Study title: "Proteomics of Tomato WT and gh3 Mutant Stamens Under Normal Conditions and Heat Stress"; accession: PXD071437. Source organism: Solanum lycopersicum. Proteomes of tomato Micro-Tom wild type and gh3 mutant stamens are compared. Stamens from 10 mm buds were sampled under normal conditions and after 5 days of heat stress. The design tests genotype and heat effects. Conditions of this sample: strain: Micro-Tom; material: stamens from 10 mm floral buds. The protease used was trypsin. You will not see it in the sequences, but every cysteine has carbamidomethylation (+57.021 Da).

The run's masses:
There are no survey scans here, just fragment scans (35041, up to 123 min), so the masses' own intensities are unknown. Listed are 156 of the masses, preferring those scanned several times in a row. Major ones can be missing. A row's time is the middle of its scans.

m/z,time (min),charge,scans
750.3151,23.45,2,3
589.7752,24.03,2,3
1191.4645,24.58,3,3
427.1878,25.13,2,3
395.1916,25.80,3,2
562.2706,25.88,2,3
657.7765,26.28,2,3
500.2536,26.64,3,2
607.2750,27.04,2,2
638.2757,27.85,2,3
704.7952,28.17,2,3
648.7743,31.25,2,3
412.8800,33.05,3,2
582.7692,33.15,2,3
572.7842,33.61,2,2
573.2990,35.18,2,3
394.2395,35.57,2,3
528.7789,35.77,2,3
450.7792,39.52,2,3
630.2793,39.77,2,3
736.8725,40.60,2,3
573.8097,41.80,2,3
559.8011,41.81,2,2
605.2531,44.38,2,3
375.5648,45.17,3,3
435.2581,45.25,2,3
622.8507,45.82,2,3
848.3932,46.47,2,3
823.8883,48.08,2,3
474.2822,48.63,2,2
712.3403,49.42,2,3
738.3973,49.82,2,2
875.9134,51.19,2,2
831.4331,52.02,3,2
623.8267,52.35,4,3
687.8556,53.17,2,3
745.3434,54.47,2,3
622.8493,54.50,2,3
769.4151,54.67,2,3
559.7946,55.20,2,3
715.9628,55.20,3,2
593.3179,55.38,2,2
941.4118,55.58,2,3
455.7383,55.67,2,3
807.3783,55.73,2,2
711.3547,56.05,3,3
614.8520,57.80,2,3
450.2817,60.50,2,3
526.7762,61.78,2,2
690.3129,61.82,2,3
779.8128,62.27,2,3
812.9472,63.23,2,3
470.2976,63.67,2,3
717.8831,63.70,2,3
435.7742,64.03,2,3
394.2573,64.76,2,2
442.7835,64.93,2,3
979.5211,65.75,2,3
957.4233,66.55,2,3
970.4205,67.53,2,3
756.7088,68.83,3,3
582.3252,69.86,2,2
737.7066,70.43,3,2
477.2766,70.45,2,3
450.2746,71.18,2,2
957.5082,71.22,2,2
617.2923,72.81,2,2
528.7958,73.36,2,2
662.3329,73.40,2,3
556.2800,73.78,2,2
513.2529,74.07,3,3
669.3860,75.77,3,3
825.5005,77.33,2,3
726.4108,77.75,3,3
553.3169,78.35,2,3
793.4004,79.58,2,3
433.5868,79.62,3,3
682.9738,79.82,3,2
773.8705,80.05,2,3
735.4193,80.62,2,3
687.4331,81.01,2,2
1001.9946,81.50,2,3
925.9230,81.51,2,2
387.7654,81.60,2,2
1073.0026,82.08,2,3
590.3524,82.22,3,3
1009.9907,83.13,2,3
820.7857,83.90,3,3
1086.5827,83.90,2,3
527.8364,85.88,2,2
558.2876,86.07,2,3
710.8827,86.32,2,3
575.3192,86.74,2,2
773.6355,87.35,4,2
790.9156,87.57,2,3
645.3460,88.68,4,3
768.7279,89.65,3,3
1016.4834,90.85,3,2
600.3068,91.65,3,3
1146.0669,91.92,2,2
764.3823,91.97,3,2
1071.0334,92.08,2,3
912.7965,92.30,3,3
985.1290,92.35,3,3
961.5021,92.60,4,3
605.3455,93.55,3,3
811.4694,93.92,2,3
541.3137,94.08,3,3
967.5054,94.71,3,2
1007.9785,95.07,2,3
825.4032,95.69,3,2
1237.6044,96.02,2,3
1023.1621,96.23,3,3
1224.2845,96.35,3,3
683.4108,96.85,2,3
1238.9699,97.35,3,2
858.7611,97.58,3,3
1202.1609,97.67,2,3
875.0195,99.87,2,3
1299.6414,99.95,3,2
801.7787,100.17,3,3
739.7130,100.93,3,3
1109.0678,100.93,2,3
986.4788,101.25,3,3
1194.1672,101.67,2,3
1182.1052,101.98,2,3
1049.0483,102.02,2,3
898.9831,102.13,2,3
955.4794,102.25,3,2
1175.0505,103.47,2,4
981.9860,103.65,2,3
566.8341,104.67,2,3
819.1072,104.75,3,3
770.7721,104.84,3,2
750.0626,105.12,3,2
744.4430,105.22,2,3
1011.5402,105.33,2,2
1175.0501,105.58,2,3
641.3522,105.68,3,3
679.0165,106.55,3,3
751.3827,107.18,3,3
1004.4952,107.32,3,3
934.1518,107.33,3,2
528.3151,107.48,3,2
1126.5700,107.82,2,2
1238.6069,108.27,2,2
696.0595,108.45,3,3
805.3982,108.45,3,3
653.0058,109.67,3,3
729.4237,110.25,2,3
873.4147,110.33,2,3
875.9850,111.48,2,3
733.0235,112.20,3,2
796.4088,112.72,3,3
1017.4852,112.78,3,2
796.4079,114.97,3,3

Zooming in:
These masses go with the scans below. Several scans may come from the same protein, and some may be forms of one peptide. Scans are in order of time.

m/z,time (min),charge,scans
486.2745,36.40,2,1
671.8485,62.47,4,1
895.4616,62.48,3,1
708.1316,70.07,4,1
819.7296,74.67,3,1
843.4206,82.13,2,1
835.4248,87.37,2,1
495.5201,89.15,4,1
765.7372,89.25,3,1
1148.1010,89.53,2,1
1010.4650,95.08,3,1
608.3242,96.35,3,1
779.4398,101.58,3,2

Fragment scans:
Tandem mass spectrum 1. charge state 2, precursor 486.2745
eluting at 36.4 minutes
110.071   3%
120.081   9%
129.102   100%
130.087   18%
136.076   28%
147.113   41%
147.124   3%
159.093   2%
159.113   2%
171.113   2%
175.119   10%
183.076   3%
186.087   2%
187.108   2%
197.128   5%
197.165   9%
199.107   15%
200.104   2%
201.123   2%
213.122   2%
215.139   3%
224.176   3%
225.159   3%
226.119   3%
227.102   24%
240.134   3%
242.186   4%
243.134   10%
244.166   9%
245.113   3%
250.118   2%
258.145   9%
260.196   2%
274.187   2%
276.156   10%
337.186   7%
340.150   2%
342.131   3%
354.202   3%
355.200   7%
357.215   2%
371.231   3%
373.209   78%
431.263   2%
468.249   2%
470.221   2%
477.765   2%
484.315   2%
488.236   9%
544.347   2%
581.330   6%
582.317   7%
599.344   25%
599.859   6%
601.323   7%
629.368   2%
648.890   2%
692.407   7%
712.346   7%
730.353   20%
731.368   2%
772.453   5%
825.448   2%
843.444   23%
Candidate peptides: {"KLELDPEK": "99%"}
What each peak is: 147.113 [y(1)], 276.156 [y(2)], 373.209 [y(3)], 488.236 [y(4)], 601.323 [y(5)], 730.353 [y(6)], 843.444 [y(7)], 242.186 [b(2)], 371.231 [b(3)], 484.315 [b(4)], 599.344 [b(5)], 825.448 [b(7)], 129.102 [y(1)-H2O], 130.087 [y(1)-NH3], 258.145 [y(2)-H2O], 355.200 [y(3)-H2O], 470.221 [y(4)-H2O], 712.346 [y(6)-H2O], 224.176 [b(2)-H2O], 225.159 [b(2)-NH3], 354.202 [b(3)-NH3], 581.330 [b(5)-H2O], 582.317 [b(5)-NH3], 477.765 [p-NH3²⁺], 199.107 [int PE-CO], 215.139 [int LE-CO], 227.102 [int PE], 243.134 [int LE], 342.131 [int DPE]

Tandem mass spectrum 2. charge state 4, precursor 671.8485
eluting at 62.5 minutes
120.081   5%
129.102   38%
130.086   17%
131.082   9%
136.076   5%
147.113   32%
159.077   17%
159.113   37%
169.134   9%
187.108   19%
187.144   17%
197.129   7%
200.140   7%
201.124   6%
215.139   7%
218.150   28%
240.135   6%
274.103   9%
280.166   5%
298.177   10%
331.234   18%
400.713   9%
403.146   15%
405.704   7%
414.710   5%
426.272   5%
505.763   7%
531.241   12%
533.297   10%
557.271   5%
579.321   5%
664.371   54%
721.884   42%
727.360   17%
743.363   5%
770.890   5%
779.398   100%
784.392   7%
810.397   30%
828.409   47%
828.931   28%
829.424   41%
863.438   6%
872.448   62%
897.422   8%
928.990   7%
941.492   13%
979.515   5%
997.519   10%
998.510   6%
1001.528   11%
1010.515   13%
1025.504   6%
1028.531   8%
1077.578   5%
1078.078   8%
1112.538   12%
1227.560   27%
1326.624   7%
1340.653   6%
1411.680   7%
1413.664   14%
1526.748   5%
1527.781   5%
Candidate peptides: {"TGDEKPVTISVDDGIRPNASVSDLAK": "99%"}
What each peak is: 147.113 [y(1)], 218.150 [y(2)], 331.234 [y(3)], 533.297 [y(5)], 1001.528 [y(10)], 579.321 [y(11)²⁺], 664.371 [y(13)²⁺], 721.884 [y(14)²⁺], 779.398 [y(15)²⁺], 828.931 [y(16)²⁺], 872.448 [y(17)²⁺], 928.990 [y(18)²⁺], 979.515 [y(19)²⁺], 1077.578 [y(21)²⁺], 159.077 [b(2)], 274.103 [b(3)], 403.146 [b(4)], 531.241 [b(5)], 727.360 [b(7)], 828.409 [b(8)], 414.710 [b(8)²⁺], 941.492 [b(9)], 1028.531 [b(10)], 129.102 [y(1)-H2O], 130.086 [y(1)-NH3], 200.140 [y(2)-H2O], 201.124 [y(2)-NH3], 770.890 [y(15)-NH3²⁺], 863.438 [y(17)-H2O²⁺], 810.397 [b(8)-H2O], 405.704 [b(8)-H2O²⁺], 1010.515 [b(10)-H2O], 505.763 [b(10)-H2O²⁺], 131.082 [a(2)], 159.113 [int SV-CO], 169.134 [int PV-CO], 187.108 [int SV], 187.144 [int TI-CO], 197.129 [int PV], 215.139 [int TI], 280.166 [int PVT-H2O], 298.177 [int PVT], 426.272 [int KPVT], 1078.078 [y(21)²⁺ iso1]

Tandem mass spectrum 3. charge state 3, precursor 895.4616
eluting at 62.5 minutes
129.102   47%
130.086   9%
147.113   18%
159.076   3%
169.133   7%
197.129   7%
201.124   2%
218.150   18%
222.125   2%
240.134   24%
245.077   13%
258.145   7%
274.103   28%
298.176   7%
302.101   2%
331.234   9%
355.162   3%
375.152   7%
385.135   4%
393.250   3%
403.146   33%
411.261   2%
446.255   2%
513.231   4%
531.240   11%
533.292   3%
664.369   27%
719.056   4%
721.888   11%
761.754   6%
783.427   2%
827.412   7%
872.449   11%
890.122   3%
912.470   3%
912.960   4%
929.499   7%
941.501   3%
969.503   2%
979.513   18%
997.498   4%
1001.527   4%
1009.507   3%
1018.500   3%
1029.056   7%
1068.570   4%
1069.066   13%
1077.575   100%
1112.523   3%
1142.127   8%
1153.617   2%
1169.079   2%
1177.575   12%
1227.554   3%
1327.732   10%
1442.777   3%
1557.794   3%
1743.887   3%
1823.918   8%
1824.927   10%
Same neutral mass as scan 2, at another charge and at about the same time. Shared peaks include that scan's y(3), y(5), y(10), y(13)²⁺, y(14)²⁺, y(17)²⁺, y(19)²⁺ and y(21)²⁺.
Candidate peptides: {"TGDEKPVTISVDDGIRPNASVSDLAK": "99%"}
What each peak is: 147.113 [y(1)], 218.150 [y(2)], 331.234 [y(3)], 446.255 [y(4)], 533.292 [y(5)], 1001.527 [y(10)], 1327.732 [y(13)], 664.369 [y(13)²⁺], 721.888 [y(14)²⁺], 1557.794 [y(15)], 1743.887 [y(17)], 872.449 [y(17)²⁺], 979.513 [y(19)²⁺], 1029.056 [y(20)²⁺], 1077.575 [y(21)²⁺], 159.076 [b(2)], 274.103 [b(3)], 403.146 [b(4)], 531.240 [b(5)], 941.501 [b(9)], 1177.575 [b(23)²⁺], 129.102 [y(1)-H2O], 130.086 [y(1)-NH3], 201.124 [y(2)-NH3], 258.145 [y(5)-H2O²⁺], 1068.570 [y(21)-H2O²⁺], 1069.066 [y(21)-NH3²⁺], 385.135 [b(4)-H2O], 513.231 [b(5)-H2O], 1018.500 [b(20)-NH3²⁺], 375.152 [a(4)], 169.133 [int PV-CO], 197.129 [int PV], 245.077 [int DE], 298.176 [int PVT], 302.101 [int GDE], 411.261 [int PVTI]

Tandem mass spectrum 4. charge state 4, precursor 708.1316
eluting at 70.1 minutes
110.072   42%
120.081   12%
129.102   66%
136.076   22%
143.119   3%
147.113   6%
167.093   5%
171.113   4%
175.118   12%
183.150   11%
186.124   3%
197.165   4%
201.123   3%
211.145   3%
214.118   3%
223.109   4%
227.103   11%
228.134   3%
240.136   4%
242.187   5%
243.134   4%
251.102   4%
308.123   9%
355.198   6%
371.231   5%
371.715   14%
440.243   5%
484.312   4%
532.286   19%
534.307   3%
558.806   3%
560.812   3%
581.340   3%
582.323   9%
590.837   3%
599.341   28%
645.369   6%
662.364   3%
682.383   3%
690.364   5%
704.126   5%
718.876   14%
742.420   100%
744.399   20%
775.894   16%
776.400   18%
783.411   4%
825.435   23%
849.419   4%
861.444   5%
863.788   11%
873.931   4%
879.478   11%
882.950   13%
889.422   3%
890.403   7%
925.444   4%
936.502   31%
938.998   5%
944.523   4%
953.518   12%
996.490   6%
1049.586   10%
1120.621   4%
Relative to scan 1, this peptide measures about 1857.96 Da heavier. Recurring here: that scan's b(2), b(3), b(4), b(5) and b(7).
Candidate peptides: {"KLELDPEKINVNGGAMAIGHPLGATGAR": "99%"}
What each peak is: 175.118 [y(1)], 532.286 [y(6)], 645.369 [y(7)], 742.420 [y(8)], 371.715 [y(8)²⁺], 879.478 [y(9)], 440.243 [y(9)²⁺], 936.502 [y(10)], 1049.586 [y(11)], 1120.621 [y(12)], 560.812 [y(12)²⁺], 690.364 [y(15)²⁺], 718.876 [y(16)²⁺], 775.894 [y(17)²⁺], 938.998 [y(20)²⁺], 744.399 [y(23)³⁺], 242.187 [b(2)], 371.231 [b(3)], 484.312 [b(4)], 599.341 [b(5)], 825.435 [b(7)], 953.518 [b(8)], 590.837 [b(10)²⁺], 873.931 [y(19)-NH3²⁺], 143.119 [int IG-CO], 171.113 [int IG], 183.150 [int PL-CO], 186.124 [int NV-CO], 211.145 [int PL], 214.118 [int NV], 227.103 [int PE], 228.134 [int IN], 243.134 [int LE], 355.198 [int PEK], 582.323 [int PEKIN], 110.072 [immonium H], 776.400 [y(17)²⁺ iso1]

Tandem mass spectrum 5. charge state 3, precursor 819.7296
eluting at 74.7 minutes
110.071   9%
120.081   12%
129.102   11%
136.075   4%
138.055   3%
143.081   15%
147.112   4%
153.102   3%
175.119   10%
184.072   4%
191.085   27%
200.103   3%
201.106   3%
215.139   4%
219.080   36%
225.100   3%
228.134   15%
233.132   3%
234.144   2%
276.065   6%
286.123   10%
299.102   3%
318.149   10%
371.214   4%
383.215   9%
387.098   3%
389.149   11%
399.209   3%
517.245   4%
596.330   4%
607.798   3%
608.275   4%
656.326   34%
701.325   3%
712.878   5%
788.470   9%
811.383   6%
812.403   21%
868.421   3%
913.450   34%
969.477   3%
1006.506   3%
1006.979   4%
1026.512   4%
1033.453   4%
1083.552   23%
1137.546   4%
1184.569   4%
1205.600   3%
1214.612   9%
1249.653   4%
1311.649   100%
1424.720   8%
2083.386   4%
Candidate peptides: {"SMVQAQDCLLPMGITSENVAHR": "99%"}
What each peak is: 175.119 [y(1)], 383.215 [y(3)], 596.330 [y(5)], 812.403 [y(7)], 913.450 [y(8)], 1026.512 [y(9)], 1083.552 [y(10)], 1214.612 [y(11)], 607.798 [y(11)²⁺], 1311.649 [y(12)], 656.326 [y(12)²⁺], 1424.720 [y(13)], 712.878 [y(13)²⁺], 1006.506 [y(18)²⁺], 219.080 [b(2)], 318.149 [b(3)], 517.245 [b(5)], 1033.453 [b(9)], 233.132 [y(4)-NH3²⁺], 191.085 [a(2)], 200.103 [int QA], 215.139 [int IT], 228.134 [int VQ], 276.065 [int DC], 286.123 [int PMG], 389.149 [int DCL], 399.209 [int LPMG], 110.071 [immonium H]

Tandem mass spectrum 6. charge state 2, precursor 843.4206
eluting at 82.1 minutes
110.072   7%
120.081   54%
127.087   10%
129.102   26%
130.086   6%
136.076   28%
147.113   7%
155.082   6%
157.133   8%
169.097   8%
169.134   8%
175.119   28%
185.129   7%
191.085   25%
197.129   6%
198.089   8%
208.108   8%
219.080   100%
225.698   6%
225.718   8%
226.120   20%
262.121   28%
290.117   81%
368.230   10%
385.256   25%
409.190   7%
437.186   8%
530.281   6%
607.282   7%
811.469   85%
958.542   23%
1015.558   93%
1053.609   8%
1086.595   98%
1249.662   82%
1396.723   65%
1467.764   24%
Candidate peptides: {"M[Oxidation]AAFYAGFPETVPIR": "99%"}
What each peak is: 175.119 [y(1)], 385.256 [y(3)], 811.469 [y(7)], 958.542 [y(8)], 1015.558 [y(9)], 1086.595 [y(10)], 1249.662 [y(11)], 1396.723 [y(12)], 1467.764 [y(13)], 219.080 [b(2)], 290.117 [b(3)], 437.186 [b(4)], 368.230 [y(3)-NH3], 155.082 [b(2)-CH4SO], 226.120 [b(3)-CH4SO], 191.085 [a(2)], 262.121 [a(3)], 409.190 [a(4)], 169.134 [int VP-CO], 197.129 [int VP], 120.081 [immonium F], 136.076 [immonium Y]

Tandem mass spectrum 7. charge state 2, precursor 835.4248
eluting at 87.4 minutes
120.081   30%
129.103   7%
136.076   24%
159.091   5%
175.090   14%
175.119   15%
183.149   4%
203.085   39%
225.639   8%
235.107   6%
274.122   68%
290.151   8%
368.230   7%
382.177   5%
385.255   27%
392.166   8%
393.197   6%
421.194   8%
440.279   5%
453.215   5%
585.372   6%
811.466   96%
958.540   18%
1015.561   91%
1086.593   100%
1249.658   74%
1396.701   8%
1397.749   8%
Compared with scan 6, the neutral mass is about 15.99 Da lighter. The peaks in common include that scan's y(1), y(3), y(7), y(8), y(9), y(10) and y(11). Moved by the same mass: scan 6's b(2) to 203.085, b(3) to 274.122, b(4) to 421.194.
Candidate peptides: {"MAAFYAGFPETVPIR": "99%"}
What each peak is: 175.119 [y(1)], 385.255 [y(3)], 585.372 [y(5)], 811.466 [y(7)], 958.540 [y(8)], 1015.561 [y(9)], 1086.593 [y(10)], 1249.658 [y(11)], 203.085 [b(2)], 274.122 [b(3)], 421.194 [b(4)], 368.230 [y(3)-NH3], 175.090 [a(2)], 393.197 [a(4)], 235.107 [int YA], 290.151 [int AAF], 382.177 [int AFY], 453.215 [int AAFY], 120.081 [immonium F], 136.076 [immonium Y]

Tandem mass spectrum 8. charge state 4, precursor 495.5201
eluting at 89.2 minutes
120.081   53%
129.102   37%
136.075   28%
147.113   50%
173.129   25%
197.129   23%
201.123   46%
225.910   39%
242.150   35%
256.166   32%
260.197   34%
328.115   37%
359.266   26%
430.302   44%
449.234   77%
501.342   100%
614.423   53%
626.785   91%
Candidate peptides: {"RGGFKDTYPDDILAAVLK": "90%"}
What each peak is: 147.113 [y(1)], 260.197 [y(2)], 359.266 [y(3)], 430.302 [y(4)], 501.342 [y(5)], 614.423 [y(6)], 626.785 [b(11)²⁺], 129.102 [y(1)-H2O], 242.150 [int AAV], 256.166 [int LAA], 328.115 [int PDD], 120.081 [immonium F], 136.075 [immonium Y]

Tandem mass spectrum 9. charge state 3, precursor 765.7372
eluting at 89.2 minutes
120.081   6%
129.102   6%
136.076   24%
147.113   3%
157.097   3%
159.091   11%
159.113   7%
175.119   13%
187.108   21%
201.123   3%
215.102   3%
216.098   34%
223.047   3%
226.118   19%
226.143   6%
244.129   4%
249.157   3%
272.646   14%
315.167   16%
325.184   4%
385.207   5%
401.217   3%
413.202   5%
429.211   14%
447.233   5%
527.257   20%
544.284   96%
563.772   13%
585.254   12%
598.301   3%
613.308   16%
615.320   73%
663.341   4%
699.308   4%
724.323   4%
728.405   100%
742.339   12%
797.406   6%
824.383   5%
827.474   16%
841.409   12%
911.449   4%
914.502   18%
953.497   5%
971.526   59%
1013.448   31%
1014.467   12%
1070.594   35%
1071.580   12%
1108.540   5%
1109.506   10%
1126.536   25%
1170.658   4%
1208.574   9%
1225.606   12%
Candidate peptides: {"TNVNPSEVGDIVVGSVLAPGSQR": "99%"}
What each peak is: 175.119 [y(1)], 447.233 [y(4)], 544.284 [y(5)], 272.646 [y(5)²⁺], 615.320 [y(6)], 728.405 [y(7)], 827.474 [y(8)], 914.502 [y(9)], 971.526 [y(10)], 1070.594 [y(11)], 216.098 [b(2)], 315.167 [b(3)], 429.211 [b(4)], 742.339 [b(7)], 841.409 [b(8)], 1013.448 [b(10)], 1126.536 [b(11)], 1225.606 [b(12)], 527.257 [y(5)-NH3], 598.301 [y(6)-NH3], 724.323 [b(7)-H2O], 824.383 [b(8)-NH3], 1109.506 [b(11)-NH3], 1208.574 [b(12)-NH3], 401.217 [a(4)], 129.102 [int VG-CO], 157.097 [int VG], 159.113 [int SV-CO], 187.108 [int SV], 226.118 [int APG], 244.129 [int VGS], 385.207 [int VGDI], 413.202 [int PSEV], 585.254 [int PSEVGD]

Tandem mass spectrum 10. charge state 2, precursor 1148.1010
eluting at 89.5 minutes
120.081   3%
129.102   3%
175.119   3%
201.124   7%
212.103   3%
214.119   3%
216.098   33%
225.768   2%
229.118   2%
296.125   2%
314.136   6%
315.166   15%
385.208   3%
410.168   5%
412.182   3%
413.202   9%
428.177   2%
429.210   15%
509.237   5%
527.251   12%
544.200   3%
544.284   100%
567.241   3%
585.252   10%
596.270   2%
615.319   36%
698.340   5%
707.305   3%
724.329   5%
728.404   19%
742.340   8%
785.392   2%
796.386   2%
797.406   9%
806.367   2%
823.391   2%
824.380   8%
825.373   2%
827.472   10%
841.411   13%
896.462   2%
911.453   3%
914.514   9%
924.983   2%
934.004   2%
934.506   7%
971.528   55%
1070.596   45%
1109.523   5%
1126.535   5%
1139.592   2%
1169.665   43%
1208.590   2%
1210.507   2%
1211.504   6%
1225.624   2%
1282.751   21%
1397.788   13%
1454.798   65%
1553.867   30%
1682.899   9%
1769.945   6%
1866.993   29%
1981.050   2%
The same neutral mass as scan 9, in a different charge state and at about the same time. The peaks in common include scan 9's y(1), y(5), y(6), y(7), y(8), y(9), y(10) and y(11).
Candidate peptides: {"TNVNPSEVGDIVVGSVLAPGSQR": "99%"}
What each peak is: 175.119 [y(1)], 544.284 [y(5)], 615.319 [y(6)], 728.404 [y(7)], 827.472 [y(8)], 914.514 [y(9)], 971.528 [y(10)], 1070.596 [y(11)], 1169.665 [y(12)], 1282.751 [y(13)], 1397.788 [y(14)], 1454.798 [y(15)], 1553.867 [y(16)], 1682.899 [y(17)], 1769.945 [y(18)], 1866.993 [y(19)], 934.004 [y(19)²⁺], 1981.050 [y(20)], 216.098 [b(2)], 315.166 [b(3)], 429.210 [b(4)], 742.340 [b(7)], 841.411 [b(8)], 1126.535 [b(11)], 1225.624 [b(12)], 527.251 [y(5)-NH3], 924.983 [y(19)-H2O²⁺], 412.182 [b(4)-NH3], 509.237 [b(5)-NH3], 596.270 [b(6)-NH3], 724.329 [b(7)-H2O], 823.391 [b(8)-H2O], 824.380 [b(8)-NH3], 1109.523 [b(11)-NH3], 1208.590 [b(12)-NH3], 1139.592 [p-NH3²⁺], 201.124 [int EV-CO], 212.103 [int NP], 214.119 [int NV], 229.118 [int EV], 296.125 [int PSE-H2O], 314.136 [int PSE], 385.208 [int VGDI], 413.202 [int PSEV], 428.177 [int NPSE], 585.252 [int PSEVGD]

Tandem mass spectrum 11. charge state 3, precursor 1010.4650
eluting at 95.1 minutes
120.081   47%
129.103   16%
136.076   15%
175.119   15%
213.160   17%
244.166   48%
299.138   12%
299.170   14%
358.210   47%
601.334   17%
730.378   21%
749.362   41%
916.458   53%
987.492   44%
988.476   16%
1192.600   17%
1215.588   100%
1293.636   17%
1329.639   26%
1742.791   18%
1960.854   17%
Candidate peptides: {"AGFYDIGIGAGLESM[Oxidation]TTNPMAWEGSVNPK": "90%"}
What each peak is: 244.166 [y(2)], 358.210 [y(3)], 601.334 [y(6)], 730.378 [y(7)], 916.458 [y(8)], 987.492 [y(9)], 1215.588 [y(11)], 1329.639 [y(12)], 129.103 [y(1)-H2O], 120.081 [immonium F], 136.076 [immonium Y]

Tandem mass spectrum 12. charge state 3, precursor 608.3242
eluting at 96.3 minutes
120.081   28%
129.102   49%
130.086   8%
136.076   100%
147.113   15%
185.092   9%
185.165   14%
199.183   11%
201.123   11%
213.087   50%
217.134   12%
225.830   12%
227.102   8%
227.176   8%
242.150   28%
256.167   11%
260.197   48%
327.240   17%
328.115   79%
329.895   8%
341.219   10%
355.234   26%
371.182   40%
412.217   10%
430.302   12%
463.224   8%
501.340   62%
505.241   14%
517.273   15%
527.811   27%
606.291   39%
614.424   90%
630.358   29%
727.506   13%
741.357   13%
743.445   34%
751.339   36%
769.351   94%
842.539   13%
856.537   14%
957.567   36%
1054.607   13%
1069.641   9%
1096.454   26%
Compared with scan 8, the neutral mass is about 156.10 Da lighter. Recurring here: that scan's y(1), y(2), y(4), y(5) and y(6).
Candidate peptides: {"GGFKDTYPDDILAAVLK": "99%"}
What each peak is: 147.113 [y(1)], 260.197 [y(2)], 430.302 [y(4)], 501.340 [y(5)], 614.424 [y(6)], 727.506 [y(7)], 842.539 [y(8)], 957.567 [y(9)], 1054.607 [y(10)], 527.811 [y(10)²⁺], 505.241 [b(5)], 606.291 [b(6)], 769.351 [b(7)], 1096.454 [b(10)], 129.102 [y(1)-H2O], 130.086 [y(1)-NH3], 751.339 [b(7)-H2O], 741.357 [a(7)], 185.092 [int PD-CO], 213.087 [int PD], 227.176 [int IL], 242.150 [int AAV], 256.167 [int LAA], 328.115 [int PDD], 355.234 [int LAAV], 120.081 [immonium F], 136.076 [immonium Y]

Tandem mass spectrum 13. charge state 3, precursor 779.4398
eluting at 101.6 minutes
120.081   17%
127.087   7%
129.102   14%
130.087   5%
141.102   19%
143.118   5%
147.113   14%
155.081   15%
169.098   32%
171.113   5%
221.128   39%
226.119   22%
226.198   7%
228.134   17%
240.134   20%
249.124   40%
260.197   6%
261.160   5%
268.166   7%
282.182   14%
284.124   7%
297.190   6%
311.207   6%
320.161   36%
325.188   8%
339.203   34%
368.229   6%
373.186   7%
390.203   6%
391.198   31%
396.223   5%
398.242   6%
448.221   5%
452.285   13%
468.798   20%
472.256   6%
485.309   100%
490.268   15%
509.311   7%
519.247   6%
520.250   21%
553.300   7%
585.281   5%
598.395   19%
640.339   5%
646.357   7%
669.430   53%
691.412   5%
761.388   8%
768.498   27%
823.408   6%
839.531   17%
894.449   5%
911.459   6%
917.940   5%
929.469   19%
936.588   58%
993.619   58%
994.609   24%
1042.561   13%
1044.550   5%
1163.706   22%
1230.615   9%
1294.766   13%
Candidate peptides: {"TFAAVGVDPAIMGIGPAVAIPAAVK": "99%"}
What each peak is: 147.113 [y(1)], 485.309 [y(5)], 598.395 [y(6)], 669.430 [y(7)], 768.498 [y(8)], 839.531 [y(9)], 936.588 [y(10)], 468.798 [y(10)²⁺], 993.619 [y(11)], 1163.706 [y(13)], 1294.766 [y(14)], 249.124 [b(2)], 320.161 [b(3)], 391.198 [b(4)], 490.268 [b(5)], 646.357 [b(7)], 761.388 [b(8)], 929.469 [b(10)], 1042.561 [b(11)], 1230.615 [b(13)], 129.102 [y(1)-H2O], 130.087 [y(1)-NH3], 373.186 [b(4)-H2O], 472.256 [b(5)-H2O], 911.459 [b(10)-H2O], 221.128 [a(2)], 127.087 [int GP-CO], 141.102 [int PA-CO], 143.118 [int AV-CO], 155.081 [int GP], 169.098 [int PA], 171.113 [int AV], 226.119 [int GPA], 228.134 [int AVG], 240.134 [int PAA], 268.166 [int IGP], 282.182 [int PAI], 284.124 [int DPA], 325.188 [int GIGP], 339.203 [int IGPA], 452.285 [int PAVAI], 120.081 [immonium F]

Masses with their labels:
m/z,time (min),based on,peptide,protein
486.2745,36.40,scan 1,KLELDPEK,acetyl-CoA C-acyltransferase (A0A3Q7I9A3)
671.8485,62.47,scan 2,TGDEKPVTISVDDGIRPNASVSDLAK,acetyl-CoA C-acyltransferase (A0A3Q7I9A3)
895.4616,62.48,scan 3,TGDEKPVTISVDDGIRPNASVSDLAK,acetyl-CoA C-acyltransferase (A0A3Q7I9A3)
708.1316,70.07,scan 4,KLELDPEKINVNGGAMAIGHPLGATGAR,acetyl-CoA C-acyltransferase (A0A3Q7I9A3)
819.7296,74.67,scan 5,SMVQAQDCLLPMGITSENVAHR,acetyl-CoA C-acyltransferase (A0A3Q7I9A3)
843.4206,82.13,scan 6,M[Oxidation]AAFYAGFPETVPIR,acetyl-CoA C-acyltransferase (A0A3Q7I9A3)
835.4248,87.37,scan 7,MAAFYAGFPETVPIR,acetyl-CoA C-acyltransferase (A0A3Q7I9A3)
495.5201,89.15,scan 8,RGGFKDTYPDDILAAVLK,acetyl-CoA C-acyltransferase (A0A3Q7I9A3)
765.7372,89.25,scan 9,TNVNPSEVGDIVVGSVLAPGSQR,acetyl-CoA C-acyltransferase (A0A3Q7I9A3)
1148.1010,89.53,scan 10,TNVNPSEVGDIVVGSVLAPGSQR,acetyl-CoA C-acyltransferase (A0A3Q7I9A3)
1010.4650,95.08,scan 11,AGFYDIGIGAGLESM[Oxidation]TTNPMAWEGSVNPK,acetyl-CoA C-acyltransferase (A0A3Q7I9A3)
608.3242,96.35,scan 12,GGFKDTYPDDILAAVLK,acetyl-CoA C-acyltransferase (A0A3Q7I9A3)
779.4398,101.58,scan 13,TFAAVGVDPAIMGIGPAVAIPAAVK,acetyl-CoA C-acyltransferase (A0A3Q7I9A3)

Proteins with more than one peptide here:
- Scans 1, 2, 3, 4, 5, 6, 7, 8, 9, 10, 11, 12 and 13: 10 peptides of acetyl-CoA C-acyltransferase (A0A3Q7I9A3). These scans cover residues 1272-1289, 1295-1317, 1323-1337, 1359-1387, 1390-1411, 1455-1480, 1527-1551 and 1579-1606 of its 1668 residues.